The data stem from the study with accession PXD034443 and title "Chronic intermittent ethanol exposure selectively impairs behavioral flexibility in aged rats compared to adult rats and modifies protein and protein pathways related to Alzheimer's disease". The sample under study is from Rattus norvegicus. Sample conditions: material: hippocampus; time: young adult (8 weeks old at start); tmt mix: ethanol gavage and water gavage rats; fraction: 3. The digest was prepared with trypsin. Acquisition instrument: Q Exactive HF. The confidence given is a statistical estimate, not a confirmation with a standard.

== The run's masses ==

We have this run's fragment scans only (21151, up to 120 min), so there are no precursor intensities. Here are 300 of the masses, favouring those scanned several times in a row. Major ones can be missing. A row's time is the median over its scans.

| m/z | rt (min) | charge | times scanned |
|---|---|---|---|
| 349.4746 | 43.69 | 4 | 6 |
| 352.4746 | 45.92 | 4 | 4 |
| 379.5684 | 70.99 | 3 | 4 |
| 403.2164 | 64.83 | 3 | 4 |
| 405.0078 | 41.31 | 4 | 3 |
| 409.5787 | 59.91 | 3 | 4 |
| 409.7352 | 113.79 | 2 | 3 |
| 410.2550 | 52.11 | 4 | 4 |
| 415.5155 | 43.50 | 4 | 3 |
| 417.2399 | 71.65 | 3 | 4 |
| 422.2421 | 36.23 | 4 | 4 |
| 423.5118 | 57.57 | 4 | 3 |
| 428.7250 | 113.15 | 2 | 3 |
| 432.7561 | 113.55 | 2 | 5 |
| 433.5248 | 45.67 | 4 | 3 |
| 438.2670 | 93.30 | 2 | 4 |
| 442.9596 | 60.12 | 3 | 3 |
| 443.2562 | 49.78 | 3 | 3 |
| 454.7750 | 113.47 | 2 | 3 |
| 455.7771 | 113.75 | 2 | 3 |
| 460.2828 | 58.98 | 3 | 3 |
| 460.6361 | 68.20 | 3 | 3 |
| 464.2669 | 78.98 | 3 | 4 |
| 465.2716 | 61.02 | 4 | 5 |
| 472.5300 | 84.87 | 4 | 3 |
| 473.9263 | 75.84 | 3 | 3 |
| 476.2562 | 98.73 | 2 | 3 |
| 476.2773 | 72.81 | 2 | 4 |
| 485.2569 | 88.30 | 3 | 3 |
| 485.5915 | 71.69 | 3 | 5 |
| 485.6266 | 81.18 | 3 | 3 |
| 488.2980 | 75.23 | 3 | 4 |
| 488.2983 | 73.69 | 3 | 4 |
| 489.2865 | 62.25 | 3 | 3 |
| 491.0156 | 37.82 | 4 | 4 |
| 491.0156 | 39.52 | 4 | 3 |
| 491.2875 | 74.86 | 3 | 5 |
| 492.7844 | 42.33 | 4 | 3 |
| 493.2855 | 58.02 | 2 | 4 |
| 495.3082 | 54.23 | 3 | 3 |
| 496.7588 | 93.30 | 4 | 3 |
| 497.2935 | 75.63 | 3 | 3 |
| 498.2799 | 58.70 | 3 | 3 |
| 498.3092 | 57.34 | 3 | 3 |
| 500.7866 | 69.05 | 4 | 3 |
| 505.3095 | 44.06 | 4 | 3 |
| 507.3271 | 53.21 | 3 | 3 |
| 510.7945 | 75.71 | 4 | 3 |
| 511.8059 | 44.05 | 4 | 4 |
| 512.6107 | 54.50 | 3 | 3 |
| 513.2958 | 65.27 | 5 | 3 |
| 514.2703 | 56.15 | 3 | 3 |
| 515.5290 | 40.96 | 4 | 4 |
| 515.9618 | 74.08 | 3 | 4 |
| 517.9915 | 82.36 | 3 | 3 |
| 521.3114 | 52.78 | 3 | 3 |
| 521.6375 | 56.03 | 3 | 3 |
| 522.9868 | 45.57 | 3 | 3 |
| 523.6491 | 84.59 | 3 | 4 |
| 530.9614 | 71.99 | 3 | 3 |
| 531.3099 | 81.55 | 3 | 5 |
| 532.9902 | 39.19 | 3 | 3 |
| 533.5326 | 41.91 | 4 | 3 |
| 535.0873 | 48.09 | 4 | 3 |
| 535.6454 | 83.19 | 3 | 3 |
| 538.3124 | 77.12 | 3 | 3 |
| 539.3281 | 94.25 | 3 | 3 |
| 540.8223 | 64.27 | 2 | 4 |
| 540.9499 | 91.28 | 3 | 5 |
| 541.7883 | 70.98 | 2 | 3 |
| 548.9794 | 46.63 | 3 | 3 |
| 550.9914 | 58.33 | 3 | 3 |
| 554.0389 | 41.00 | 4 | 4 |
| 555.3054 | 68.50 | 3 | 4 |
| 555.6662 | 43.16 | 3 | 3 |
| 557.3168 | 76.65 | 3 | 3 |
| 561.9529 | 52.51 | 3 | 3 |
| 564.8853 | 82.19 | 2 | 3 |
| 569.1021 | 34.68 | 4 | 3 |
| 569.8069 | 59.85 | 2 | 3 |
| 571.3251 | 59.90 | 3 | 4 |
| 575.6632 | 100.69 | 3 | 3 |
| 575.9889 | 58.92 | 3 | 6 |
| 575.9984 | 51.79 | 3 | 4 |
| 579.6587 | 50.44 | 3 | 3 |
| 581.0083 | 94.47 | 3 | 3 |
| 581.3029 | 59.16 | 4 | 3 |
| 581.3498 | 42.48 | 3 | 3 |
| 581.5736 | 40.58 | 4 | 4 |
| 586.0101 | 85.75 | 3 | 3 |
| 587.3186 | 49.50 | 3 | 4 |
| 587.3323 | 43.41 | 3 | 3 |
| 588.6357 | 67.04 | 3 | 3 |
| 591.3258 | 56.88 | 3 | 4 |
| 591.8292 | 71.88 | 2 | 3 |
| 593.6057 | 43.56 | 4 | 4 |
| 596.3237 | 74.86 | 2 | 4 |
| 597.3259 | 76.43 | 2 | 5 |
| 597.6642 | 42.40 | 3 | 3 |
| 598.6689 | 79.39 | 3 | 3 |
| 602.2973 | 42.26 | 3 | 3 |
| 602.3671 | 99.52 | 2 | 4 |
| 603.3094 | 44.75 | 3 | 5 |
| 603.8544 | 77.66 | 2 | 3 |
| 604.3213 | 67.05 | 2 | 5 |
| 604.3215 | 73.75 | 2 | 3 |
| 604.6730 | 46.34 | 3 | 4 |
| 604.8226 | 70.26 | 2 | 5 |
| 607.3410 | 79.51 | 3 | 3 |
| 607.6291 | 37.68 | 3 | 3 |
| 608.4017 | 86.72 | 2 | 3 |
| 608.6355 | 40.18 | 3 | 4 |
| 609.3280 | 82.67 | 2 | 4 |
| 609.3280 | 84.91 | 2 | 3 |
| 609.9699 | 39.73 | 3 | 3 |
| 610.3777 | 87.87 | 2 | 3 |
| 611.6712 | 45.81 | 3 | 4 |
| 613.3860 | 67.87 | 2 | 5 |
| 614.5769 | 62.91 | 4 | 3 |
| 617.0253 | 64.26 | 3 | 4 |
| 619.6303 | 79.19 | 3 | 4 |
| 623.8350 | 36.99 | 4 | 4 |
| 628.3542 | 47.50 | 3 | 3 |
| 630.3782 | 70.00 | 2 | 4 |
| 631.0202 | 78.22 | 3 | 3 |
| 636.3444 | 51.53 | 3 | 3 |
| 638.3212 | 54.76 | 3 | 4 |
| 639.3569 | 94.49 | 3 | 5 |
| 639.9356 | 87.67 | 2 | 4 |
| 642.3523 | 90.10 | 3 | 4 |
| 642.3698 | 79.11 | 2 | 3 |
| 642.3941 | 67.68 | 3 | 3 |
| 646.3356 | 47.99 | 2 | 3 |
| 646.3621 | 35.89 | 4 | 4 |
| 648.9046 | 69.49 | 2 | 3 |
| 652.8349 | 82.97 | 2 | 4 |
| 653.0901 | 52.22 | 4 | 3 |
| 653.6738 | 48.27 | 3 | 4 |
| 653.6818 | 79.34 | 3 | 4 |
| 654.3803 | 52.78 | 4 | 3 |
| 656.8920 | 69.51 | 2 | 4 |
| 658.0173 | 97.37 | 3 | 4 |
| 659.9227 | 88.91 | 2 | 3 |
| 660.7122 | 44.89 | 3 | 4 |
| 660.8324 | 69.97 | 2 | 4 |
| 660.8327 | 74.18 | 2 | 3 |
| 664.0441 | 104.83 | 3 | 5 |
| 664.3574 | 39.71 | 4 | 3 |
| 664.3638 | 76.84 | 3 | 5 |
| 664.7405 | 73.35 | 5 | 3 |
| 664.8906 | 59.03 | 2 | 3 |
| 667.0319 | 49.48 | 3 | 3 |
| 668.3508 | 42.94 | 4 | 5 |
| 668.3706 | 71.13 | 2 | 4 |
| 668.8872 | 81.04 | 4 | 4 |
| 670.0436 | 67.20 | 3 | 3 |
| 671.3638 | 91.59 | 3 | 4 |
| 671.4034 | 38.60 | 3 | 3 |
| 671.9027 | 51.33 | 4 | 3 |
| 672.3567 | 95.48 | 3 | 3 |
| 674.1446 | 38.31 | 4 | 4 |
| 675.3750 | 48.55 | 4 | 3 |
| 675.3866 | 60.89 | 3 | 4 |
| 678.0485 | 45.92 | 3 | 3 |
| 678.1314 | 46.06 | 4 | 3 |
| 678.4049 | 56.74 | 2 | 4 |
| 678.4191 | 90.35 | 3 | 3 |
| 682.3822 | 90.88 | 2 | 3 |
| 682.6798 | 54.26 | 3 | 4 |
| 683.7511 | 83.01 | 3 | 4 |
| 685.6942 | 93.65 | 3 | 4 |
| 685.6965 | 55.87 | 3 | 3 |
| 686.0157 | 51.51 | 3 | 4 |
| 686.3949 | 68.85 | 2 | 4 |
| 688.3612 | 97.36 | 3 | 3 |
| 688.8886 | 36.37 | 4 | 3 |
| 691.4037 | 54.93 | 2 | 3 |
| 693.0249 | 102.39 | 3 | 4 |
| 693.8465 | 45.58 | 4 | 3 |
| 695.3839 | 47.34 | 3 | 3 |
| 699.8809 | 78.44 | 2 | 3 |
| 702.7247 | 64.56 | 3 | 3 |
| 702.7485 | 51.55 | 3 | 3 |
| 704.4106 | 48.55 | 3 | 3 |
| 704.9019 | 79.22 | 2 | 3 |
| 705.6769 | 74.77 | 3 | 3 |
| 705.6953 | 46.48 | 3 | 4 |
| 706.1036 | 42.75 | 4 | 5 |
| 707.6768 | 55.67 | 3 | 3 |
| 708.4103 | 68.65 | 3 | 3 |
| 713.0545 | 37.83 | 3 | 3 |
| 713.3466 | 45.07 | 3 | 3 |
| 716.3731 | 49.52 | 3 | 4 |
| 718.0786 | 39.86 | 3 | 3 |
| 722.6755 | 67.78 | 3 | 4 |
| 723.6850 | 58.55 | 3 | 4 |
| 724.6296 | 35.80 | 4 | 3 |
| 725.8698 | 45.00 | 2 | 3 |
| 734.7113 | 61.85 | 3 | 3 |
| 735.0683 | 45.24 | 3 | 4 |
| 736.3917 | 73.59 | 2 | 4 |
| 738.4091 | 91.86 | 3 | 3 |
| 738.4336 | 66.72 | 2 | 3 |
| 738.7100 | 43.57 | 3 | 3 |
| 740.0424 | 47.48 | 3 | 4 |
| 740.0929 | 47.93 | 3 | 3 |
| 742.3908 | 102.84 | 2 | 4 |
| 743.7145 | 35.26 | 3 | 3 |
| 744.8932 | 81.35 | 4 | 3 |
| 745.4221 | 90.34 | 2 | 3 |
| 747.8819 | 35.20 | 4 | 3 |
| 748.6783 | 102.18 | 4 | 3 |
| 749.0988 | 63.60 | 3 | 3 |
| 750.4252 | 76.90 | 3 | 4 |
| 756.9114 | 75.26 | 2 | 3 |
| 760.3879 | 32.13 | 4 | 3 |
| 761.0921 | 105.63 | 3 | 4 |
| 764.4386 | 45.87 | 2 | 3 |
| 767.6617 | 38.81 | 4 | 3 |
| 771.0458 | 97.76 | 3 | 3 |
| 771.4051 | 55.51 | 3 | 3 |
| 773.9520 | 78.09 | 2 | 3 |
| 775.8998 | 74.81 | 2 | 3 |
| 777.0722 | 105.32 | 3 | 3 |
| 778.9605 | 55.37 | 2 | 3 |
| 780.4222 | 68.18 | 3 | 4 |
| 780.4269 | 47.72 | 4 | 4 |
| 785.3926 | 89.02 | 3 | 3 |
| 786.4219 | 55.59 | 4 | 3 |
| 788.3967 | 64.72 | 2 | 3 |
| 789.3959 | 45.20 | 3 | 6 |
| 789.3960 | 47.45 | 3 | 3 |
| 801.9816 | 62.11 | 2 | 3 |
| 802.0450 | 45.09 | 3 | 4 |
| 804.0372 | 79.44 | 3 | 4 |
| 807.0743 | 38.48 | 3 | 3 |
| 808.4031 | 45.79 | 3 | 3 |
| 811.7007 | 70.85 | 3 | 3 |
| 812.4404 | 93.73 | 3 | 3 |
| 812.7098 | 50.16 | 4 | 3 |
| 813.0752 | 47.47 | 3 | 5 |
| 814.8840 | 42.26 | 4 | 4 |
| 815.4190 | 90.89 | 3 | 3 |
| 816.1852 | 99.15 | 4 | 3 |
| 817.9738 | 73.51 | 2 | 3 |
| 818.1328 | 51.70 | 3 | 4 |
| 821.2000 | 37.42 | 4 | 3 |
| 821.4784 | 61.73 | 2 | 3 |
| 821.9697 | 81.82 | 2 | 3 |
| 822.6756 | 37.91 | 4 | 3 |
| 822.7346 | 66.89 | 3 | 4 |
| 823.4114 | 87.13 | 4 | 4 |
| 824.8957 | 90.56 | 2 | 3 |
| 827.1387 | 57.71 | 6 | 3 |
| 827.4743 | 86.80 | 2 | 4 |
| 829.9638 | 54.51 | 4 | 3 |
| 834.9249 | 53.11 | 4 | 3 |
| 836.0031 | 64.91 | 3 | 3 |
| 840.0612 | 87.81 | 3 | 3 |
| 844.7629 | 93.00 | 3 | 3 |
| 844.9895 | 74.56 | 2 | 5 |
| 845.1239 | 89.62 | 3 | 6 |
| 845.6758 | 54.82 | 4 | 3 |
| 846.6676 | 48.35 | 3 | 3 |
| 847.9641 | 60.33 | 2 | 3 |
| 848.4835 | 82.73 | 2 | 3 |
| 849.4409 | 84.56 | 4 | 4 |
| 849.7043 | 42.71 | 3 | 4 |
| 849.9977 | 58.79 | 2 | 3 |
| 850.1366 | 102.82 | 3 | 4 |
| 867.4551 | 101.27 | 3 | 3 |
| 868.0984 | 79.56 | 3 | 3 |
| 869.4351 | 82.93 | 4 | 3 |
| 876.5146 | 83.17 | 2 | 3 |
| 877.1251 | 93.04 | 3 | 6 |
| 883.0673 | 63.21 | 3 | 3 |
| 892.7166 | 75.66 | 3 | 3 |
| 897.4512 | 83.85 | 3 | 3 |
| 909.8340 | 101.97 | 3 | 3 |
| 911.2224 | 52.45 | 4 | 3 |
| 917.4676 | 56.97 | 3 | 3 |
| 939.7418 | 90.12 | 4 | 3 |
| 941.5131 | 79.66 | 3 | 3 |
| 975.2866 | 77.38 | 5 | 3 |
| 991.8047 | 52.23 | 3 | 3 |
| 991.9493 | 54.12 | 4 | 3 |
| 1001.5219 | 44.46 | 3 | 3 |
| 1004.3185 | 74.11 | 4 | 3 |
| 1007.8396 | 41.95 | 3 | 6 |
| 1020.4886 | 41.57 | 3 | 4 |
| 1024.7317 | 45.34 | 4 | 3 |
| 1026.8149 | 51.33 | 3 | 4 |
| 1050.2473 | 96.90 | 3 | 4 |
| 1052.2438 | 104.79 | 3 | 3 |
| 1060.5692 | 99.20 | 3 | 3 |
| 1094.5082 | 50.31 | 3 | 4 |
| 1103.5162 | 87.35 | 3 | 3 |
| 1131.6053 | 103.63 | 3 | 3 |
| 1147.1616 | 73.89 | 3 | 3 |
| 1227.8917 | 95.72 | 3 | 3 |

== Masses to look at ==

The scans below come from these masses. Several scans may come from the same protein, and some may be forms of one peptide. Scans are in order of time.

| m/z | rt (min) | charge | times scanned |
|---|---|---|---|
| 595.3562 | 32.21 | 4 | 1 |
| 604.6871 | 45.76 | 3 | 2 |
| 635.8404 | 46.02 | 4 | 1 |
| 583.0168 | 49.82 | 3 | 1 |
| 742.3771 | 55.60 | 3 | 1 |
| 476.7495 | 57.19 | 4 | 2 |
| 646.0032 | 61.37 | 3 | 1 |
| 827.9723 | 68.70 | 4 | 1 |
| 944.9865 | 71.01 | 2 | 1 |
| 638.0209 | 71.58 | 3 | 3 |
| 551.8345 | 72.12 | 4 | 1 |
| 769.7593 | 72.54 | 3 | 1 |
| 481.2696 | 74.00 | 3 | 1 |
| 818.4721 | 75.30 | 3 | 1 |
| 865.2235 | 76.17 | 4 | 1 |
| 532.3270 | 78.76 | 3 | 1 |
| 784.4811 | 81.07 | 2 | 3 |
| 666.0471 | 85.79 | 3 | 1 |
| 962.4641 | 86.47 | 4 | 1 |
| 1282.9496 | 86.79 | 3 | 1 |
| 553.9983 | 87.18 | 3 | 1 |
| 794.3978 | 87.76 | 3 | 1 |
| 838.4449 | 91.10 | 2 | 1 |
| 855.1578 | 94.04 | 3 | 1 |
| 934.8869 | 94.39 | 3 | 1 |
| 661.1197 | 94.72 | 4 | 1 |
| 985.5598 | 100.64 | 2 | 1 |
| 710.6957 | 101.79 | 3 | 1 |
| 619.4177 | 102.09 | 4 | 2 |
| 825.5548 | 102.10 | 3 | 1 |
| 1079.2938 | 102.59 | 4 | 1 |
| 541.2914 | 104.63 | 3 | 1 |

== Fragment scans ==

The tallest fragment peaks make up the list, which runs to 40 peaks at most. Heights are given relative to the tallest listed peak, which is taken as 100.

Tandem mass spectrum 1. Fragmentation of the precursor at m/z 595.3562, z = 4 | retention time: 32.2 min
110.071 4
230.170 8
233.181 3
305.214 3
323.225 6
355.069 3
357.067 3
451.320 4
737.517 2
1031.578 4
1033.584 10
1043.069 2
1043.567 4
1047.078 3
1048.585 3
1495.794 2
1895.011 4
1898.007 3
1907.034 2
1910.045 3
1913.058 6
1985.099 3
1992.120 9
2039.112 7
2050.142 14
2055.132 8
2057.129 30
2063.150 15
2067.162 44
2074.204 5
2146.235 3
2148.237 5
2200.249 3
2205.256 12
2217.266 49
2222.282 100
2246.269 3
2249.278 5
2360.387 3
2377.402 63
Matched peaks:
tag ion	305.214
y1	451.320
b1	737.517
b7	1495.794
b8-H2O	1910.045
Proposed peptide: (+304.21)-K(+304.21)QEENEEK(+304.21)K(+304.21) - strong, 90%
From: RCG62304 (rCG_62304, A6HC03)

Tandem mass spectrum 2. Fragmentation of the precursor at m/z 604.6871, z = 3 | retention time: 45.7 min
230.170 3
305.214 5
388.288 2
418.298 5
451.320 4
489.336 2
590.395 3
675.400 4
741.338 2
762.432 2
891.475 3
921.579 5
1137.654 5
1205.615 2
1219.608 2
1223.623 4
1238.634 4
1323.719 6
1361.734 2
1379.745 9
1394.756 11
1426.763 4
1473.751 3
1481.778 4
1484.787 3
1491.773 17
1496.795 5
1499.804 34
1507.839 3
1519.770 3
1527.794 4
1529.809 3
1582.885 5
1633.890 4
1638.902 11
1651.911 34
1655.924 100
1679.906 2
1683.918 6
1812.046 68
Matched peaks:
tag ion	305.214
b1	418.298
y1	451.320
b2	489.336
y2-NH3	590.395
b4	675.400
b5	762.432
b6	891.475
y5	921.579
y7	1137.654
y9	1323.719
b10	1361.734
y10	1394.756
precursor	1812.046
Proposed peptide: (+304.21)-LAGESESNLRK(+304.21) - strong, 90%
From: Transitional endoplasmic reticulum ATPase (Vcp, P46462)

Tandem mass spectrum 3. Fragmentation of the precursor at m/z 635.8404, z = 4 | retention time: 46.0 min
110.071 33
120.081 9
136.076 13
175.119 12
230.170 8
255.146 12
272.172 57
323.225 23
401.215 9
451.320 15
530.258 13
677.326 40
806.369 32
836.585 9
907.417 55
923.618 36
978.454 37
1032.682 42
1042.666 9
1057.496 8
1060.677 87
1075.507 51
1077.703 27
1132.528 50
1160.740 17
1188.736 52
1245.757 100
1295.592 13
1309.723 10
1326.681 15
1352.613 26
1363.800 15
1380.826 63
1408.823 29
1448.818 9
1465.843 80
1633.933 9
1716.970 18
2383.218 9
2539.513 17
Matched peaks:
Imm-H	110.071
Imm-F	120.081
Imm-Y	136.076
y1	175.119
y2-NH3	255.146
y2	272.172
y3	401.215
y4	530.258
y5	677.326
y6	806.369
b2	836.585
y7	907.417
b3	923.618
y8	978.454
a4	1032.682
b4-H2O	1042.666
y9-H2O	1057.496
b4	1060.677
y9	1075.507
y10	1132.528
a5	1160.740
b5	1188.736
b6	1245.757
y11	1295.592
y12	1352.613
a7	1380.826
b7	1408.823
b8-NH3	1448.818
b8	1465.843
b10	1633.933
b11-H2O	1716.970
Proposed peptide: (+304.21)-K(+304.21)VSHQGYGPATEFEEPR - very strong, 99%
From: Alpha-2-macroglobulin receptor-associated protein (Lrpap1, Q99068)

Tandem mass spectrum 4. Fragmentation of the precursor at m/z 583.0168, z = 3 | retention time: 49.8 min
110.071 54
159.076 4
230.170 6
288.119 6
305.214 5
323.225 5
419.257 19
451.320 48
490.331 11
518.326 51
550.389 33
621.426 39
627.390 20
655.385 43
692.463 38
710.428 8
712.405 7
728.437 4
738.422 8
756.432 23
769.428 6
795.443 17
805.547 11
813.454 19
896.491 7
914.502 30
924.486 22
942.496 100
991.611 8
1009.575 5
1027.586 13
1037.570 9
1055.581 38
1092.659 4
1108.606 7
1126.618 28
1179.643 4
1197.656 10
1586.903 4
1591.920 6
Matched peaks:
Imm-H	110.071
internal TG	159.076
internal TGE	288.119
tag ion	305.214
b1	419.257
y1	451.320
a2	490.331
b2	518.326
y2	550.389
y3	621.426
a3	627.390
b3	655.385
y4	692.463
a4	728.437
b4-H2O	738.422
b4	756.432
b5-H2O	795.443
y5	805.547
b5	813.454
a6	914.502
b6-H2O	924.486
b6	942.496
y7	991.611
a7	1027.586
b7-H2O	1037.570
b7	1055.581
y8	1092.659
b8-H2O	1108.606
b8	1126.618
b9-H2O	1179.643
b9	1197.656
Proposed peptide: (+304.21)-NVHTGELAAVK(+304.21) - very strong, 99%
From: Mitogen-activated protein kinase kinase kinase kinase (Map4k5, A0A8I6AJ75)

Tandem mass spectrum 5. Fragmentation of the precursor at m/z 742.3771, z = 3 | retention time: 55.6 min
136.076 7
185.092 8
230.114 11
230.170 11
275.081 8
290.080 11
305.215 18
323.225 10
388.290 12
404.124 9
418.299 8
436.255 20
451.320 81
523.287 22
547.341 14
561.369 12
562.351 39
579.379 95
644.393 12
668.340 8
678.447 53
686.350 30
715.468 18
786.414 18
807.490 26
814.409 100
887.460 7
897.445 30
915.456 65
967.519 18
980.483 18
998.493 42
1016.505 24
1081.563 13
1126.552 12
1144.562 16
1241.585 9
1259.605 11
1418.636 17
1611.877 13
Matched peaks:
Imm-Y	136.076
internal TQ	230.114
internal NC(+57.02)	275.081
internal C(+57.02)E	290.080
tag ion	305.215
internal NC(+57.02)E	404.124
b1	436.255
y1	451.320
b2	523.287
y2-H2O	561.369
y2-NH3	562.351
y2	579.379
b3-H2O	668.340
y3	678.447
b3	686.350
a5	786.414
y4	807.490
b5	814.409
a6	887.460
b6-H2O	897.445
b6	915.456
y5	967.519
b7-H2O	998.493
b7	1016.505
y6	1081.563
b8-H2O	1126.552
b8	1144.562
b9-NH3	1241.585
b10	1418.636
Proposed peptide: (+304.21)-MSYGATTQNC(+57.02)EVQK(+304.21) - very strong, 99%
From: Vesicular glutamate transporter 3 (Slc17a8, Q7TSF2)

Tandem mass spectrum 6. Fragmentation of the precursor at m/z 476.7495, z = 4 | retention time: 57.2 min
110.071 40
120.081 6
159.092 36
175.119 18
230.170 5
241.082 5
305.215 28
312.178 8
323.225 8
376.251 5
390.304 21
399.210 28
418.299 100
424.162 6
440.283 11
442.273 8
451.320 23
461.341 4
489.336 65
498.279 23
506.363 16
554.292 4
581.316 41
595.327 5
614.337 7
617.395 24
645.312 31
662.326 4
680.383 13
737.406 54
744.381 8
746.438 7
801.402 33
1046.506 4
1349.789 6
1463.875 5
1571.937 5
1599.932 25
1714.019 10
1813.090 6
Matched peaks:
Imm-H	110.071
Imm-W	159.092
y1	175.119
tag ion	305.215
y2	312.178
a1	390.304
y3	399.210
b1	418.299
a2	461.341
b2	489.336
y4	498.279
y5-CH4SO	581.316
b3	617.395
y5	645.312
y6-CH4SO	680.383
y7-CH4SO	737.406
y6	744.381
b4	746.438
y7	801.402
Proposed peptide: (+304.21)-LAQENGWGVM(+15.99)VSHR - very strong, 99%
From: Gamma-enolase (Eno2, P07323)

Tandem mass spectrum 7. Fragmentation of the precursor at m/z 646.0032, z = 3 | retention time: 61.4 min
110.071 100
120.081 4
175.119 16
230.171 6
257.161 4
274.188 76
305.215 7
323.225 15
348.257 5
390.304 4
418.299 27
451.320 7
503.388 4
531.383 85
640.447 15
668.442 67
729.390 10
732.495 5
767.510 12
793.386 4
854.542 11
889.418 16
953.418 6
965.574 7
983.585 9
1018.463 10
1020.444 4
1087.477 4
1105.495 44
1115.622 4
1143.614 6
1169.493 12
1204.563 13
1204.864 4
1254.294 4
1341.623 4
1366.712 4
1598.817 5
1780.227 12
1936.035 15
Matched peaks:
Imm-H	110.071
y1	175.119
y2-NH3	257.161
y2	274.188
tag ion	305.215
a1	390.304
b1	418.299
a2	503.388
b2	531.383
a3	640.447
b3	668.442
y7-CH4SO	729.390
b4	767.510
y7	793.386
b5	854.542
y8-CH4SO	889.418
y8	953.418
b6-H2O	965.574
b6	983.585
y9-CH4SO	1018.463
y10-CH4SO	1105.495
a7	1115.622
b7	1143.614
y10	1169.493
y11-CH4SO	1204.563
y12-CH4SO	1341.623
b12-CH4SO	1598.817
Proposed peptide: (+304.21)-LLHVSEC(+57.02)M(+15.99)GTVDVR - very strong, 99%
From: Sodium/calcium exchanger 2 (Slc8a2, P48768)

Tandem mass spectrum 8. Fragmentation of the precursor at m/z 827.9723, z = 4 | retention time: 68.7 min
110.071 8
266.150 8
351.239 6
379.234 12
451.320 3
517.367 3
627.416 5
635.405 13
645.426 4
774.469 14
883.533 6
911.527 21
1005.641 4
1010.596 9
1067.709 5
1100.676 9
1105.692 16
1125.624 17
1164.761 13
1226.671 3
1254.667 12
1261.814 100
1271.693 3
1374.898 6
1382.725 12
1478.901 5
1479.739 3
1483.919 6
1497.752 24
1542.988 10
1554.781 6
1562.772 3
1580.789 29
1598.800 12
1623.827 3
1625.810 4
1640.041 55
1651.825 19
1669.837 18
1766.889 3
Matched peaks:
Imm-H	110.071
internal APP	266.150
internal PPAL	379.234
y1	451.320
b2	517.367
b3-H2O	627.416
y3	635.405
b3	645.426
b4	774.469
a5	883.533
b5	911.527
b6	1010.596
y4	1067.709
b7	1125.624
y5	1164.761
a8	1226.671
b8	1254.667
y6	1261.814
y7	1374.898
b9	1382.725
b10-H2O	1479.739
b10	1497.752
y9	1542.988
b11-H2O	1580.789
b11	1598.800
y10	1640.041
b12-H2O	1651.825
b12	1669.837
b13	1766.889
Proposed peptide: (+304.21)-LVQEHVDEQDTAPPALPPK(+304.21)PSK(+304.21) - very strong, 99%
From: Phosphatidylinositol 3-kinase regulatory subunit beta (Pik3r2, Q63788)

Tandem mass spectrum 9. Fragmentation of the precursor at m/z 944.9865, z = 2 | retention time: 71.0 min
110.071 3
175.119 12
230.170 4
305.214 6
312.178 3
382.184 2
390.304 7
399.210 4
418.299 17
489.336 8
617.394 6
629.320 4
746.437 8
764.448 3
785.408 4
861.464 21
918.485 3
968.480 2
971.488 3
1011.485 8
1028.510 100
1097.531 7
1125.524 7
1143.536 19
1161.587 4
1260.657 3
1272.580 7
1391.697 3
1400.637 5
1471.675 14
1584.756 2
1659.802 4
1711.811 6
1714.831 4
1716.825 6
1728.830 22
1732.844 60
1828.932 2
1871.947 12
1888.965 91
Compared with scan 6, the neutral mass is about 15.01 Da lighter. Shared peaks include that scan's b1, b2, b3, b4, y1, y2 and y3.
Matched peaks:
Imm-H	110.071
y1	175.119
tag ion	305.214
y2	312.178
y3-NH3	382.184
a1	390.304
y3	399.210
b1	418.299
b2	489.336
b3	617.394
y5	629.320
b4	746.437
y7	785.408
b5	861.464
b6	918.485
y8	971.488
y9-NH3	1011.485
y9	1028.510
y10-H2O	1125.524
y10	1143.536
b8	1161.587
b9	1260.657
y11	1272.580
b10	1391.697
y12	1400.637
y13	1471.675
precursor	1888.965
Proposed peptide: (+304.21)-LAQEN(+0.98)GWGVMVSHR - very strong, 99%
From: Gamma-enolase (Eno2, P07323)

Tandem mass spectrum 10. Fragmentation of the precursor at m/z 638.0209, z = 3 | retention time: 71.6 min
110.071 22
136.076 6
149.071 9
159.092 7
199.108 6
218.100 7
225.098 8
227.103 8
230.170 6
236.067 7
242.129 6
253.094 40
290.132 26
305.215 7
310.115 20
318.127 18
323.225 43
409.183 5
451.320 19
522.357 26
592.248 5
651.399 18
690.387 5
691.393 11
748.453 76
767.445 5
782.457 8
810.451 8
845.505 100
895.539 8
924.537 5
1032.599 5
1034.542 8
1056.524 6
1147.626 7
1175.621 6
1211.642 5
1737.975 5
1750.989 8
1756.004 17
Matched peaks: -
Proposed peptide: none found

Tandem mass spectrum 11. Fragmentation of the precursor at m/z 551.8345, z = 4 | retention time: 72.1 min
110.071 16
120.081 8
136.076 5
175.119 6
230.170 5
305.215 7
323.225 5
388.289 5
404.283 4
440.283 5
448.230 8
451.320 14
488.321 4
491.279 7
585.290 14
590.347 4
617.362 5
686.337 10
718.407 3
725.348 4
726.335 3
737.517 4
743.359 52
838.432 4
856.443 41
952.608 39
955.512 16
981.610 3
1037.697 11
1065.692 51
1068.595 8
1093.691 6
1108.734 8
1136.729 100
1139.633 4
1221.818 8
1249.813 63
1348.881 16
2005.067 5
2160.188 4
Matched peaks:
Imm-H	110.071
y1	175.119
tag ion	305.215
y3	448.230
y4	585.290
y5	686.337
y6-H2O	725.348
y6-NH3	726.335
b1	737.517
y6	743.359
y7-H2O	838.432
y7	856.443
b3	952.608
y8	955.512
a4	1037.697
b4	1065.692
y9	1068.595
a5	1108.734
b5	1136.729
y10	1139.633
a6	1221.818
b6	1249.813
b7	1348.881
Proposed peptide: (+304.21)-K(+304.21)TNLALVIGTHSWR - very strong, 99%
From: Sodium/calcium exchanger 2 (Slc8a2, P48768)

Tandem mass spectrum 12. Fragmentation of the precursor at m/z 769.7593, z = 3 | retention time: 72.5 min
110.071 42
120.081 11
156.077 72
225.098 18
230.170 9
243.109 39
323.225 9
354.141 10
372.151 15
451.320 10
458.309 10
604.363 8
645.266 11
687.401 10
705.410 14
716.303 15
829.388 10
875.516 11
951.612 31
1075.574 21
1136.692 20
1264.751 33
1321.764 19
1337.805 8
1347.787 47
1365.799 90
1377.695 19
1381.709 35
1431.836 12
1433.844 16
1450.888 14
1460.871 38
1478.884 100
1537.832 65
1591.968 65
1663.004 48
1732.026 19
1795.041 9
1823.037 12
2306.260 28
Matched peaks:
Imm-H	110.071
y1	156.077
y2-H2O	225.098
y2	243.109
y3-H2O	354.141
y3	372.151
y5	645.266
y6	716.303
y7	829.388
b3	951.612
b5	1136.692
b6	1264.751
a7	1337.805
b7-H2O	1347.787
b7	1365.799
a8	1450.888
b8-H2O	1460.871
b8	1478.884
b9	1591.968
b10	1663.004
a11	1795.041
b11	1823.037
Proposed peptide: (+304.21)-K(+304.21)VDGQQTIIAC(+57.02)IESH - very strong, 99%
From: F-actin-capping protein subunit alpha-2 (Capza2, Q3T1K5)

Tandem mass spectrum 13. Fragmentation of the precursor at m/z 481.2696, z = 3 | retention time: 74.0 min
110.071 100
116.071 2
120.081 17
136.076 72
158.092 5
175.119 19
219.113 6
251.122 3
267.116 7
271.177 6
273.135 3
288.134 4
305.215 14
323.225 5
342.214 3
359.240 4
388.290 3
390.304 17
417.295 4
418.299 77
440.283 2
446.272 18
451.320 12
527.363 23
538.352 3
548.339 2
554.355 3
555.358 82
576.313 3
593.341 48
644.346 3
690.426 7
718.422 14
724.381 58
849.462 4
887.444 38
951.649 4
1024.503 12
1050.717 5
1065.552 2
Matched peaks:
Imm-H	110.071
Imm-F	120.081
Imm-Y	136.076
y1-NH3	158.092
y1	175.119
y2-NH3	271.177
tag ion	305.215
y3-NH3	342.214
y3	359.240
a1	390.304
b1	418.299
y4	446.272
a2	527.363
b2	555.358
y5-NH3	576.313
y5	593.341
a3	690.426
b3	718.422
y6	724.381
b4	849.462
y7	887.444
y8	1024.503
b6-H2O	1065.552
Proposed peptide: (+304.21)-LHYMFSALR - very strong, 99%
From: WASH complex subunit 4 (Washc4, A0ABK0LHS6)

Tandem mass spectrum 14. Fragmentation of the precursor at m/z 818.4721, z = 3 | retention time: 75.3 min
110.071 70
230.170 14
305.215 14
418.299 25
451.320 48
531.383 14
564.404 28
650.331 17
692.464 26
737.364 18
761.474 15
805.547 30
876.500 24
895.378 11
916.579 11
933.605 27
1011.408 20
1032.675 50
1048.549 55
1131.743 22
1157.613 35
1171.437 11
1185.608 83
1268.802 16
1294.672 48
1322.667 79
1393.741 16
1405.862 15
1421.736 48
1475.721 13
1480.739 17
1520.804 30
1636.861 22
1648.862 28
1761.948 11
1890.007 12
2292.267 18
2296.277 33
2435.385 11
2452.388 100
Matched peaks:
Imm-H	110.071
tag ion	305.215
b1	418.299
y1	451.320
b2	531.383
y2	564.404
y3	692.464
b4	761.474
y4	805.547
b5	876.500
y5-NH3	916.579
y5	933.605
y6	1032.675
b7	1048.549
y7	1131.743
a8	1157.613
b8	1185.608
y8	1268.802
a9	1294.672
b9	1322.667
a10	1393.741
y9	1405.862
b10	1421.736
b11	1520.804
b12	1648.862
b13	1761.948
b14	1890.007
Proposed peptide: (+304.21)-IITEN(+0.98)GDHHVVQLQLK(+304.21) - very strong, 99%
From: Plexin-A4 (Plxna4, D3ZES7)

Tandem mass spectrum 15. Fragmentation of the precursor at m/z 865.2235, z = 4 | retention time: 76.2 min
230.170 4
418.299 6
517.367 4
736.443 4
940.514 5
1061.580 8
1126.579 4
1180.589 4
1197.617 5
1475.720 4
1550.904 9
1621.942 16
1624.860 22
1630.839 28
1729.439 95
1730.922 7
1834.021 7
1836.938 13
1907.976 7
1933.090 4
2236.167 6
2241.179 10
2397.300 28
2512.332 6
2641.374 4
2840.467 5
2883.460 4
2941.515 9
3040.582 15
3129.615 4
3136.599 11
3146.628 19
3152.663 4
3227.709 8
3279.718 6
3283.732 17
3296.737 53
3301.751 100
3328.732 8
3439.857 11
Matched peaks:
b1	418.299
b2	517.367
y8	940.514
b7	1061.580
y10	1126.579
y11-NH3	1180.589
y11	1197.617
b9	1550.904
b10	1621.942
y15	1624.860
precursor²⁺	1729.439
b12	1834.021
y17	1836.938
y18	1907.976
b13	1933.090
y20	2397.300
y21	2512.332
y22	2641.374
y24	2840.467
y25	2941.515
y26	3040.582
Proposed peptide: (+304.21)-IVTAQEN(+0.98)GK(+304.21)APDVQTVAGEVMGPQRPR - very strong, 98%
From: WD repeat-containing protein 44 (Wdr44, Q9R037)

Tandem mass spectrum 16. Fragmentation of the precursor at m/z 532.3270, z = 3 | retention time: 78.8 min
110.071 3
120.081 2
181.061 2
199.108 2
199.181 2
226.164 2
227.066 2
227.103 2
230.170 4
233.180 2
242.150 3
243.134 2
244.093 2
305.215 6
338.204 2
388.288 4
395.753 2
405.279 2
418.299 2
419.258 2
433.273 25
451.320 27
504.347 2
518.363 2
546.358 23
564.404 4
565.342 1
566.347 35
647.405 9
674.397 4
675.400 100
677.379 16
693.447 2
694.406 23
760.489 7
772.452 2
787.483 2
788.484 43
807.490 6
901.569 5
Matched peaks:
y1²⁺	226.164
internal LQ	242.150
internal LE	243.134
internal QD	244.093
tag ion	305.215
a1	405.279
b1	433.273
y1	451.320
a2	518.363
b2	546.358
y2	566.347
a3	647.405
b3	675.400
y3-NH3	677.379
y3	694.406
a4	760.489
b4	788.484
y4	807.490
b5	901.569
Proposed peptide: (+304.21)-QLEILQDK(+304.21) - very strong, 99%
From: Acid-sensing ion channel 1 (Asic1, P55926)

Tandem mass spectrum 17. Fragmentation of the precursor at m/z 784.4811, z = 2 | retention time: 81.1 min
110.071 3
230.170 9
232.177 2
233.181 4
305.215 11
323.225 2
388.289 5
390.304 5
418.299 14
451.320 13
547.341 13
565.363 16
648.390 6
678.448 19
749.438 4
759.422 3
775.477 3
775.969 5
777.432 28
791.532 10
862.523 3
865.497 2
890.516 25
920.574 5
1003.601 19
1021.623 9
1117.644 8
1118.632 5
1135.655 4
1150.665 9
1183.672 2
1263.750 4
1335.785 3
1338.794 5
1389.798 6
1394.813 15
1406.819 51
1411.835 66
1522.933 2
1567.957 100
Matched peaks:
tag ion	305.215
a1	390.304
b1	418.299
y1	451.320
b2	547.341
y2	565.363
b3	648.390
y3	678.448
a4	749.438
b4-H2O	759.422
precursor-H2O²⁺	775.477
precursor-NH3²⁺	775.969
b4	777.432
y4	791.532
a5	862.523
b5	890.516
y5	920.574
b6	1003.601
y6	1021.623
b7	1117.644
y7	1150.665
precursor	1567.957
Proposed peptide: (+304.21)-LETEILNK(+304.21) - very strong, 99%
From: WD repeat-containing protein 44 (Wdr44, Q9R037)

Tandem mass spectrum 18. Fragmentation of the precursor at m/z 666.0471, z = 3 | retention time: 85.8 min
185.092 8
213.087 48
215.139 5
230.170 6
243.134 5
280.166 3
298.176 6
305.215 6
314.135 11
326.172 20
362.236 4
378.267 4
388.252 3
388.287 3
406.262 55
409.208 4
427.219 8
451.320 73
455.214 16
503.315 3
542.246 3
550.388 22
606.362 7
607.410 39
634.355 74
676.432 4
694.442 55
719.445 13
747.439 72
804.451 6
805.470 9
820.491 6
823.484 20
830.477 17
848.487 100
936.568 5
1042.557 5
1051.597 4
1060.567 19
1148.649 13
Matched peaks:
internal PD-CO	185.092
internal PD	213.087
internal IT	215.139
internal LE	243.134
tag ion	305.215
internal TPD	314.135
internal PDL	326.172
a1	378.267
b1	406.262
internal ITPD	427.219
y1	451.320
internal PDLE	455.214
b2	503.315
internal PDLES	542.246
y2	550.388
a3	606.362
y3	607.410
b3	634.355
y4-H2O	676.432
y4	694.442
a4	719.445
b4	747.439
y5-H2O	805.470
a5	820.491
y5	823.484
b5-H2O	830.477
b5	848.487
y6	936.568
b7-H2O	1042.557
y7	1051.597
b7	1060.567
y8	1148.649
Proposed peptide: (+304.21)-TPMITPDLESGVK(+304.21) - very strong, 99%
From: Plexin-A4 (Plxna4, D3ZES7)

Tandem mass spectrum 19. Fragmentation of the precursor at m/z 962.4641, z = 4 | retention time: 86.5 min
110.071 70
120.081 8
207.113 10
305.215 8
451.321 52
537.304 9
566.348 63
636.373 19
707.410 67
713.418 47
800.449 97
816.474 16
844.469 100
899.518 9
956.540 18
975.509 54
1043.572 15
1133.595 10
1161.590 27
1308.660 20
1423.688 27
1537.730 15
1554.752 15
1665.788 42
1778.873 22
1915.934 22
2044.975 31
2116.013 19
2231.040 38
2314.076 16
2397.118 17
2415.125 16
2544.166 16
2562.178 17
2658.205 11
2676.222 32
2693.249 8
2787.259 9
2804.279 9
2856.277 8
Matched peaks:
Imm-H	110.071
Imm-F	120.081
tag ion	305.215
y1	451.321
b2	537.304
y2	566.348
b3	636.373
b4	707.410
y3	713.418
y4	800.449
a5	816.474
b5	844.469
y5	899.518
y6	956.540
b6	975.509
y7	1043.572
a7	1133.595
b7	1161.590
b8	1308.660
b9	1423.688
b10	1537.730
b11	1665.788
b12	1778.873
b13	1915.934
b14	2044.975
b15	2116.013
b16	2231.040
b17-H2O	2314.076
b18-H2O	2415.125
b19-H2O	2544.166
b19	2562.178
b20-H2O	2658.205
b20	2676.222
b21-NH3	2787.259
b21	2804.279
Proposed peptide: (+304.21)-MTVAHMWFDNQIHEADTTENQSGVSFDK(+304.21) - very strong, 99%
From: Sodium/potassium-transporting ATPase subunit alpha-1 (Atp1a1, P06685)

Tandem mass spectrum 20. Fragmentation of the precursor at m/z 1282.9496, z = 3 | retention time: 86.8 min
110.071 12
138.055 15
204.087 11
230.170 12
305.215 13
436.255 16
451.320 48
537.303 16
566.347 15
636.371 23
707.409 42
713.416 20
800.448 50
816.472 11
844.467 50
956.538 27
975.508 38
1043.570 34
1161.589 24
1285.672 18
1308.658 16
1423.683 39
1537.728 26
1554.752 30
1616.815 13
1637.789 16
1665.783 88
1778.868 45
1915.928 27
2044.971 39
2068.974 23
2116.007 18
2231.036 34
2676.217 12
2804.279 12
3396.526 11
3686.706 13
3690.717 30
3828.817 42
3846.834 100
The same neutral mass as scan 19, at another charge and at about the same time. The peaks in common include that scan's b20, b21, y1, y2, y3, y4, y6 and y7.
Matched peaks:
Imm-H	110.071
tag ion	305.215
b1	436.255
y1	451.320
b2	537.303
y2	566.347
b3	636.371
b4	707.409
y3	713.416
y4	800.448
a5	816.472
b5	844.467
y6	956.538
b6	975.508
y7	1043.570
b7	1161.589
y9	1285.672
b8	1308.658
b9	1423.683
b10	1537.728
y12	1616.815
a11	1637.789
b11	1665.783
b12	1778.868
b13	1915.928
b14	2044.971
y16	2068.974
b15	2116.007
b16	2231.036
b20	2676.217
b21	2804.279
b27	3396.526
precursor	3846.834
Proposed peptide: (+304.21)-MTVAHMWFDNQIHEADTTENQSGVSFDK(+304.21) - very strong, 99%
From: Sodium/potassium-transporting ATPase subunit alpha-1 (Atp1a1, P06685)

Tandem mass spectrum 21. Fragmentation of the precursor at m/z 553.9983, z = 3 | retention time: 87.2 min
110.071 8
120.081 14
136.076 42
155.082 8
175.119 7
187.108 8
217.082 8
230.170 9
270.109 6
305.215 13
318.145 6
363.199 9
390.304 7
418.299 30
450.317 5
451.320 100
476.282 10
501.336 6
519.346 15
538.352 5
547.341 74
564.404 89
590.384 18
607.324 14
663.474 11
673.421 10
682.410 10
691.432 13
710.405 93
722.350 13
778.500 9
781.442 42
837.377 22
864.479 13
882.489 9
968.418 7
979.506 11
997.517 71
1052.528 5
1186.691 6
Matched peaks:
Imm-Y	136.076
internal TD	217.082
tag ion	305.215
a1	390.304
b1	418.299
y1	451.320
a2	519.346
b2	547.341
y2	564.404
y3	663.474
a3	682.410
b3	710.405
y4	778.500
b4	781.442
b5-H2O	864.479
b5	882.489
b6-H2O	979.506
b6	997.517
Proposed peptide: (+304.21)-LEYATDVLK(+304.21) - very strong, 99%
From: Plexin-A4 (Plxna4, D3ZES7)

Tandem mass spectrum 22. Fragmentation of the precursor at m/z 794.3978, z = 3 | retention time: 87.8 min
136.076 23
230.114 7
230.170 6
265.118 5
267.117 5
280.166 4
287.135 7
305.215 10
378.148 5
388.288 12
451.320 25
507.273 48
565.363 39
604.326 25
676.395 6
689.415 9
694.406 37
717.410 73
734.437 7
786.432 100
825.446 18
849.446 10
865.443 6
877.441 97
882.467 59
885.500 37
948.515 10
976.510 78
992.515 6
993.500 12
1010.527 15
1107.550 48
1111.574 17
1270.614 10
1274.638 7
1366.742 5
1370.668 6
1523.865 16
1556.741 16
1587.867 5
Matched peaks:
Imm-Y	136.076
internal TQ	230.114
internal YT	265.118
internal TQG	287.135
tag ion	305.215
y1	451.320
b2	507.273
y2	565.363
b3	604.326
y3-H2O	676.395
a4	689.415
y3	694.406
b4	717.410
y4	825.446
a5	849.446
y5-NH3	865.443
b5	877.441
y5	882.467
a6	948.515
b6	976.510
y6-H2O	992.515
y6-NH3	993.500
y6	1010.527
b7	1107.550
y7	1111.574
b8	1270.614
y8	1274.638
b11	1556.741
Proposed peptide: (+304.21)-SDPLC(+57.02)VMYTQGMENK(+304.21) - very strong, 99%
From: Copine-5 (Cpne5, A0A8I6A0U5)

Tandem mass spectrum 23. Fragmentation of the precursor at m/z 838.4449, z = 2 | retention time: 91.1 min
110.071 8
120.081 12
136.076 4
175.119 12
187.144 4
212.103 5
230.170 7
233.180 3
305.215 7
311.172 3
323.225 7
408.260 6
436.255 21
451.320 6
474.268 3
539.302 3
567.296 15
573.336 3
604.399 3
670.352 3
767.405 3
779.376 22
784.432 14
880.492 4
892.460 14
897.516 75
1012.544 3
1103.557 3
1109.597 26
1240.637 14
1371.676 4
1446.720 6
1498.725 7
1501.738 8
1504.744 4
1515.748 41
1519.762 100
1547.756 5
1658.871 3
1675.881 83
Matched peaks:
y1	175.119
internal PN	212.103
tag ion	305.215
internal PNV	311.172
a1	408.260
b1	436.255
y4	474.268
a2	539.302
b2	567.296
y5	573.336
y6-NH3	670.352
y7-NH3	767.405
b4	779.376
y7	784.432
y8-NH3	880.492
b5	892.460
y8	897.516
y9	1012.544
b7	1103.557
y10	1109.597
y11	1240.637
precursor	1675.881
Proposed peptide: (+304.21)-MMPDLPNVGLER - very strong, 99%
From: Elongator complex protein 3 (Elp3, D4ACM1)

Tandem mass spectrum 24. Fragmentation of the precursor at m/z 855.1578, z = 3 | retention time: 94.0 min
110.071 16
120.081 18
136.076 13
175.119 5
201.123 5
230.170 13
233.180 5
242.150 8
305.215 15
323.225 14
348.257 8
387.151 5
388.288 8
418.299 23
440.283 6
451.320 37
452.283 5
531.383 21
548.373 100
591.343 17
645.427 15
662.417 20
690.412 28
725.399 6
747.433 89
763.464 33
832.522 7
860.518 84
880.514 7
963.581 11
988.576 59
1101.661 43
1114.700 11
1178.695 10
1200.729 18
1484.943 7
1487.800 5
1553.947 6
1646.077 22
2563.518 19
Matched peaks:
internal TV	201.123
internal IQ	242.150
tag ion	305.215
internal VGDD	387.151
y1	451.320
y2	548.373
b3	591.343
y3	662.417
b4	690.412
b5	747.433
y4	763.464
a6	832.522
b6	860.518
y6	963.581
b7	988.576
b8	1101.661
b9	1200.729
b12	1487.800
Proposed peptide: (+304.21)-TANVGIQIVGDDLTVTNPK(+304.21) - very strong, 99%
From: Gamma-enolase (Eno2, P07323)

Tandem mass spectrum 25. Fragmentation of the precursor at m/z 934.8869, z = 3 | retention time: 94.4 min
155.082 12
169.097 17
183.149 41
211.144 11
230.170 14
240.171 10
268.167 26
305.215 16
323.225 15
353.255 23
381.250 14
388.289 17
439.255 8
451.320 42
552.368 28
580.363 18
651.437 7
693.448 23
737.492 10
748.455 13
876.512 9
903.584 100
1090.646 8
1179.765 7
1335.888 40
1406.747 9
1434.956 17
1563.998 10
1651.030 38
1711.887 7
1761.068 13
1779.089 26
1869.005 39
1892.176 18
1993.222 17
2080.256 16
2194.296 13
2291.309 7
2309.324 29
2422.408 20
Matched peaks:
internal GP	155.082
internal PI-CO	183.149
internal PI	211.144
a3	240.171
b3	268.167
tag ion	305.215
a4	353.255
b4	381.250
internal PILD	439.255
y1	451.320
y2	580.363
y3	693.448
internal SEVK(+304.21)	748.455
y5	903.584
y6	1335.888
y7	1434.956
y8	1563.998
y9	1651.030
y10-H2O	1761.068
y10	1779.089
y11	1892.176
y12	1993.222
y13	2080.256
y14	2194.296
y15-H2O	2291.309
y15	2309.324
y16	2422.408
Proposed peptide: IGPILDNSTLQSEVK(+304.21)PILEK(+304.21) - very strong, 99%
From: Protein phosphatase 2 scaffold subunit A alpha (Ppp2r1a, A0ABK0M661)

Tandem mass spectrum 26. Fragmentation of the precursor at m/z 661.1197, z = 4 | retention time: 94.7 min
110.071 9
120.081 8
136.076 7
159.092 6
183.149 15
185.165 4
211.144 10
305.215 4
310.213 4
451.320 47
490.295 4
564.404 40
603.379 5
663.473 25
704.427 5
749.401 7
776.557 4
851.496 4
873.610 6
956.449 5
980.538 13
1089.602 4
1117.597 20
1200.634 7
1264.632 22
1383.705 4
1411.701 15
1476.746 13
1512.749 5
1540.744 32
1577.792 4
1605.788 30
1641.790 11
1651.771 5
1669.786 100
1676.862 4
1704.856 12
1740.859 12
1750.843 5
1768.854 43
Matched peaks:
Imm-H	110.071
Imm-F	120.081
internal PI-CO	183.149
internal PI	211.144
tag ion	305.215
internal VPI	310.213
y1	451.320
b2	490.295
y2	564.404
b3	603.379
y3	663.473
b4	704.427
y4	776.557
b5	851.496
y5	873.610
b6	980.538
a7	1089.602
b7	1117.597
b8-CH4SO	1200.634
b8	1264.632
a9	1383.705
b9	1411.701
b10-CH4SO	1476.746
a10	1512.749
b10	1540.744
b11-CH4SO	1605.788
a11	1641.790
b11-H2O	1651.771
b11	1669.786
b12-CH4SO	1704.856
a12	1740.859
b12-H2O	1750.843
b12	1768.854
Proposed peptide: (+304.21)-ANITFEHM(+15.99)FEEVPIVIK(+304.21) - very strong, 99%
From: Eukaryotic translation initiation factor 3 subunit H (Eif3h, Q6P9U8)

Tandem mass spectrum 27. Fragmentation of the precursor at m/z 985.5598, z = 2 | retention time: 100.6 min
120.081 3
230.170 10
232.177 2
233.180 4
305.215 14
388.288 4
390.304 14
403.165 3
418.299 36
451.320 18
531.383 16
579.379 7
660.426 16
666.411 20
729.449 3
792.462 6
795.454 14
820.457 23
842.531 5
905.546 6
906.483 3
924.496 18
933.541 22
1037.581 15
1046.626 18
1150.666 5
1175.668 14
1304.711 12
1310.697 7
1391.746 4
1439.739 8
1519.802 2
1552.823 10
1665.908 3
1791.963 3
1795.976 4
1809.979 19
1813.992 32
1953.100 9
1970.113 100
Matched peaks:
tag ion	305.215
a1	390.304
internal IEC(+57.02)	403.165
b1	418.299
y1	451.320
b2	531.383
y2	579.379
b3	660.426
y3	666.411
a4	792.462
y4	795.454
b4	820.457
a5	905.546
y5-H2O	906.483
y5	924.496
b5	933.541
y6	1037.581
b6	1046.626
y7	1150.666
b7	1175.668
b8	1304.711
y8	1310.697
b9	1391.746
y9	1439.739
b10	1519.802
y10	1552.823
precursor	1970.113
Proposed peptide: (+304.21)-IIEC(+57.02)IIEESQK(+304.21) - very strong, 99%
From: WD repeat-containing protein 44 (Wdr44, Q9R037)

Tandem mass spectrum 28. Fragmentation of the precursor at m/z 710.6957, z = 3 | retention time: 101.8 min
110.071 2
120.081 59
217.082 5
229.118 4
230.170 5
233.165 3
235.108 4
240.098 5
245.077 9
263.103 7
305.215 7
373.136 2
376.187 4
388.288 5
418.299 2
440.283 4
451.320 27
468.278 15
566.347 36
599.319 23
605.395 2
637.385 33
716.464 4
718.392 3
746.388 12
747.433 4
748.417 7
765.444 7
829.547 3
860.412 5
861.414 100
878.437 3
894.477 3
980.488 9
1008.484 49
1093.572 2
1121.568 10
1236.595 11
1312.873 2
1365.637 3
Matched peaks:
Imm-F	120.081
internal DE-CO	217.082
internal LD	229.118
internal FD-CO	235.108
internal DE	245.077
internal FD	263.103
tag ion	305.215
internal DEQ	373.136
internal DFL	376.187
a1	440.283
y1	451.320
b1	468.278
y2	566.347
b2	599.319
y3	637.385
a3	718.392
b3	746.388
y4-H2O	747.433
y4-NH3	748.417
y4	765.444
b4	861.414
a5	980.488
b5	1008.484
a6	1093.572
b6	1121.568
b7	1236.595
b8	1365.637
Proposed peptide: (+304.21)-YMFDFLDEQADK(+304.21) - very strong, 99%
From: Plexin-A4 (Plxna4, D3ZES7)

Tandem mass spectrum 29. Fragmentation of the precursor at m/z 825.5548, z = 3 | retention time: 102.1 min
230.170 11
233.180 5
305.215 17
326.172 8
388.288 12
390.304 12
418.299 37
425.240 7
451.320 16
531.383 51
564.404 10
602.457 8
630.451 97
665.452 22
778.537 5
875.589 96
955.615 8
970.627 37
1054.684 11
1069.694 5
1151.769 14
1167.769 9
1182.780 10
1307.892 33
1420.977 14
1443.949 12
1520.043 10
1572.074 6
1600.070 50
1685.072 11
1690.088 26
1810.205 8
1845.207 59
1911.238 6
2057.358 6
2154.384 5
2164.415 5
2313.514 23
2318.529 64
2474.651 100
Matched peaks:
tag ion	305.215
internal PVE	326.172
a1	390.304
b1	418.299
internal VPVE	425.240
y1	451.320
b2	531.383
y2	564.404
a3	602.457
b3	630.451
y3	665.452
y4	778.537
y5	875.589
b6	955.615
internal PVEVIK(+304.21)	970.627
b7	1054.684
b8	1167.769
y6	1307.892
y7	1420.977
y8	1520.043
a9	1572.074
b9	1600.070
b11	1810.205
y11	1845.207
b12	1911.238
y13	2057.358
precursor	2474.651
Proposed peptide: (+304.21)-ILVPVEVIK(+304.21)PITLK(+304.21) - very strong, 99%
From: Plexin-A4 (Plxna4, D3ZES7)

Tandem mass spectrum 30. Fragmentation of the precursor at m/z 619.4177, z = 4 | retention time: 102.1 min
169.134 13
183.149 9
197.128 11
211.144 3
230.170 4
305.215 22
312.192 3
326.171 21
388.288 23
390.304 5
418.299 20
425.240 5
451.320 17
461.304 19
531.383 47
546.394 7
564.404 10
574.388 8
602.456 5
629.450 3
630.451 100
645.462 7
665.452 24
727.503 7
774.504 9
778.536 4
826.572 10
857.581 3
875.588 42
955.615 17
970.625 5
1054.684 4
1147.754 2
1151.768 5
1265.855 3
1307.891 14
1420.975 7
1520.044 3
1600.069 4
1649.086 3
The same neutral mass as scan 29, in a different charge state and at about the same time. Recurring here: that scan's y1, y2, y3, y4, y5, y6, y7 and y8.
Matched peaks:
internal VP-CO	169.134
internal PI-CO	183.149
internal VP	197.128
internal PI	211.144
tag ion	305.215
internal PIT	312.192
internal PVE	326.171
a1	390.304
b1	418.299
internal VPVE	425.240
y1	451.320
b2	531.383
y2-H2O	546.394
y2	564.404
a3	602.456
b3	630.451
internal VIK(+304.21)	645.462
y3	665.452
b4	727.503
internal EVIK(+304.21)	774.504
y4	778.536
b5	826.572
y5-H2O	857.581
y5	875.588
b6	955.615
internal PVEVIK(+304.21)	970.625
b7	1054.684
y6	1307.891
y7	1420.975
y8	1520.044
b9	1600.069
y9	1649.086
Proposed peptide: (+304.21)-ILVPVEVIK(+304.21)PITLK(+304.21) - very strong, 99%
From: Plexin-A4 (Plxna4, D3ZES7)

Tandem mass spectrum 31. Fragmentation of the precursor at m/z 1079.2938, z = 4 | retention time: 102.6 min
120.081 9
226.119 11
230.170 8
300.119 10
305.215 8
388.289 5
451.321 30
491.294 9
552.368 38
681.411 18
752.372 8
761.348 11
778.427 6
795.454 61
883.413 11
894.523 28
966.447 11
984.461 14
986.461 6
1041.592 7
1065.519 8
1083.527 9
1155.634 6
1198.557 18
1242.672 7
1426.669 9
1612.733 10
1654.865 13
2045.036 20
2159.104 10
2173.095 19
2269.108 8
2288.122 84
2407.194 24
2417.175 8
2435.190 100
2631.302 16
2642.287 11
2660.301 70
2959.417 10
Matched peaks:
Imm-F	120.081
internal PQ	226.119
internal PSD	300.119
tag ion	305.215
y1	451.321
b1	491.294
y2	552.368
y3	681.411
b3	752.372
y4-NH3	778.427
y4	795.454
b4	883.413
y5	894.523
b5-H2O	966.447
b5	984.461
y6	1041.592
b6-H2O	1065.519
b6	1083.527
y7	1155.634
b7	1198.557
y8	1242.672
b9	1426.669
b11	1612.733
y12	1654.865
b12	2045.036
b13	2173.095
b14	2288.122
a15	2407.194
b15-H2O	2417.175
b15	2435.190
b17-H2O	2642.287
b17	2660.301
b20	2959.417
Proposed peptide: (+304.21)-WTC(+57.02)MTVDLDADK(+304.21)QDFPQPSDLSNFVNETK(+304.21) - very strong, 99%
From: Transforming, acidic coiled-coil containing protein 2 (Tacc2, A0A0G2K598)

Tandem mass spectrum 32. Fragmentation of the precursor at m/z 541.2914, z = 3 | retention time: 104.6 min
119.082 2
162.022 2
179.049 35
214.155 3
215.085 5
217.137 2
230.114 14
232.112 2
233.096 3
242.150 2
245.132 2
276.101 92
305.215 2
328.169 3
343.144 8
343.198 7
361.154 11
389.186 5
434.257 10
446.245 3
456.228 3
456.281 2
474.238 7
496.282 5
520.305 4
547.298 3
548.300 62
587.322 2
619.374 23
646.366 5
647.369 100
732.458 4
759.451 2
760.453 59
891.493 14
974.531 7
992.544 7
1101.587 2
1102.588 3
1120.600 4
Matched peaks:
y1	179.049
internal QI-CO	214.155
internal MT-H2O	215.085
internal IM-CO	217.137
internal TQ	230.114
internal MT	233.096
internal QI	242.150
internal IM	245.132
y2	276.101
tag ion	305.215
internal MTQ-H2O	343.144
internal TQI	343.198
internal MTQ	361.154
y3	389.186
b1	434.257
internal TQIL	456.281
internal IMTQ	474.238
a2	520.305
b2	548.300
a3	619.374
b3	647.369
a4	732.458
b4	760.453
b5	891.493
b6-H2O	974.531
b6	992.544
b7-H2O	1102.588
b7	1120.600
Proposed peptide: (+304.21)-ENVIMTQILPC(+57.02) - very strong, 99%
From: Protein phosphatase 2 scaffold subunit A alpha (Ppp2r1a, A0ABK0M661)

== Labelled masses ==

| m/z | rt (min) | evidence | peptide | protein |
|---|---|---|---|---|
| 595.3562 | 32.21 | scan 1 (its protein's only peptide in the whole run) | (+304.21)-K(+304.21)QEENEEK(+304.21)K(+304.21) | RCG62304 (A6HC03) (rests on one peptide) |
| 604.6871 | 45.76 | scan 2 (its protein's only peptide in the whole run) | (+304.21)-LAGESESNLRK(+304.21) | Vcp (rests on one peptide) |
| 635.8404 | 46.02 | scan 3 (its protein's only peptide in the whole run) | (+304.21)-K(+304.21)VSHQGYGPATEFEEPR | Lrpap1 (rests on one peptide) |
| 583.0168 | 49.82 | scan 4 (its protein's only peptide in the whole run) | (+304.21)-NVHTGELAAVK(+304.21) | Map4k5 (rests on one peptide) |
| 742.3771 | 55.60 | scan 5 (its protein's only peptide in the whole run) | (+304.21)-MSYGATTQNC(+57.02)EVQK(+304.21) | Slc17a8 (rests on one peptide) |
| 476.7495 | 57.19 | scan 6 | (+304.21)-LAQENGWGVM(+15.99)VSHR | Eno2 |
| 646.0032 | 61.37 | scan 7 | (+304.21)-LLHVSEC(+57.02)M(+15.99)GTVDVR | Slc8a2 |
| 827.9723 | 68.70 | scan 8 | (+304.21)-LVQEHVDEQDTAPPALPPK(+304.21)PSK(+304.21) | Pik3r2 |
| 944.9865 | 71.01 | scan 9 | (+304.21)-LAQEN(+0.98)GWGVMVSHR | Eno2 |
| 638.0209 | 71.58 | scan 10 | unlabelled | - |
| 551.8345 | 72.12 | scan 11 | (+304.21)-K(+304.21)TNLALVIGTHSWR | Slc8a2 |
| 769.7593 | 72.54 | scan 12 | (+304.21)-K(+304.21)VDGQQTIIAC(+57.02)IESH | Capza2 |
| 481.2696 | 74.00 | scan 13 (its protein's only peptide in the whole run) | (+304.21)-LHYMFSALR | Washc4 (rests on one peptide) |
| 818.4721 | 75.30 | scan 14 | (+304.21)-IITEN(+0.98)GDHHVVQLQLK(+304.21) | Plxna4 |
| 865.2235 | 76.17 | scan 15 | (+304.21)-IVTAQEN(+0.98)GK(+304.21)APDVQTVAGEVMGPQRPR | Wdr44 |
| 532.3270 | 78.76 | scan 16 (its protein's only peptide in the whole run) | (+304.21)-QLEILQDK(+304.21) | Asic1 (rests on one peptide) |
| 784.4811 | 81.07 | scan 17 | (+304.21)-LETEILNK(+304.21) | Wdr44 |
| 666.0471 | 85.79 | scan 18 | (+304.21)-TPMITPDLESGVK(+304.21) | Plxna4 |
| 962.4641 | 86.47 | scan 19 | (+304.21)-MTVAHMWFDNQIHEADTTENQSGVSFDK(+304.21) | Atp1a1 |
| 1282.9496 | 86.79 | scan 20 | (+304.21)-MTVAHMWFDNQIHEADTTENQSGVSFDK(+304.21) | Atp1a1 |
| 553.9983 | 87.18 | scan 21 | (+304.21)-LEYATDVLK(+304.21) | Plxna4 |
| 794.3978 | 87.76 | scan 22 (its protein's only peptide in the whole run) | (+304.21)-SDPLC(+57.02)VMYTQGMENK(+304.21) | Cpne5 (rests on one peptide) |
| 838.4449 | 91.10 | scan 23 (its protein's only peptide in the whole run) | (+304.21)-MMPDLPNVGLER | Elp3 (rests on one peptide) |
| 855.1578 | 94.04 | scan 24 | (+304.21)-TANVGIQIVGDDLTVTNPK(+304.21) | Eno2 |
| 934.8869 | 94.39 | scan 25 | IGPILDNSTLQSEVK(+304.21)PILEK(+304.21) | Ppp2r1a |
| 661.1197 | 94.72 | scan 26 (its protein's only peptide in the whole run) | (+304.21)-ANITFEHM(+15.99)FEEVPIVIK(+304.21) | Eif3h (rests on one peptide) |
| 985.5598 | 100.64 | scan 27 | (+304.21)-IIEC(+57.02)IIEESQK(+304.21) | Wdr44 |
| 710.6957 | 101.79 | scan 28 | (+304.21)-YMFDFLDEQADK(+304.21) | Plxna4 |
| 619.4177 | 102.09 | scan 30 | (+304.21)-ILVPVEVIK(+304.21)PITLK(+304.21) | Plxna4 |
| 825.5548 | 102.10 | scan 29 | (+304.21)-ILVPVEVIK(+304.21)PITLK(+304.21) | Plxna4 |
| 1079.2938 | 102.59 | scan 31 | (+304.21)-WTC(+57.02)MTVDLDADK(+304.21)QDFPQPSDLSNFVNETK(+304.21) | Tacc2 |
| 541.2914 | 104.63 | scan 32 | (+304.21)-ENVIMTQILPC(+57.02) | Ppp2r1a |

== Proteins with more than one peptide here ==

- Scans 6, 9 and 24: 2 peptides of Gamma-enolase (Eno2, P07323). These scans cover residues 308-326 and 359-372 of its 434 residues.
- Scans 7 and 11: 2 peptides of Sodium/calcium exchanger 2 (Slc8a2, P48768). These scans cover residues 531-544 and 679-692 of its 921 residues.
- Scans 14, 18, 21, 28, 29 and 30: 5 peptides of Plexin-A4 (Plxna4, D3ZES7). These scans cover residues 622-637, 709-722, 1397-1405, 1637-1649 and 1714-1725 of its 1893 residues.
- Scans 15, 17 and 27: 3 peptides of WD repeat-containing protein 44 (Wdr44, Q9R037). These scans cover residues 53-63, 164-171 and 307-333 of its 908 residues.
- Scans 25 and 32: 2 peptides of Protein phosphatase 2 scaffold subunit A alpha (Ppp2r1a, A0ABK0M661). These scans cover residues 319-329 and 547-566 of its 593 residues.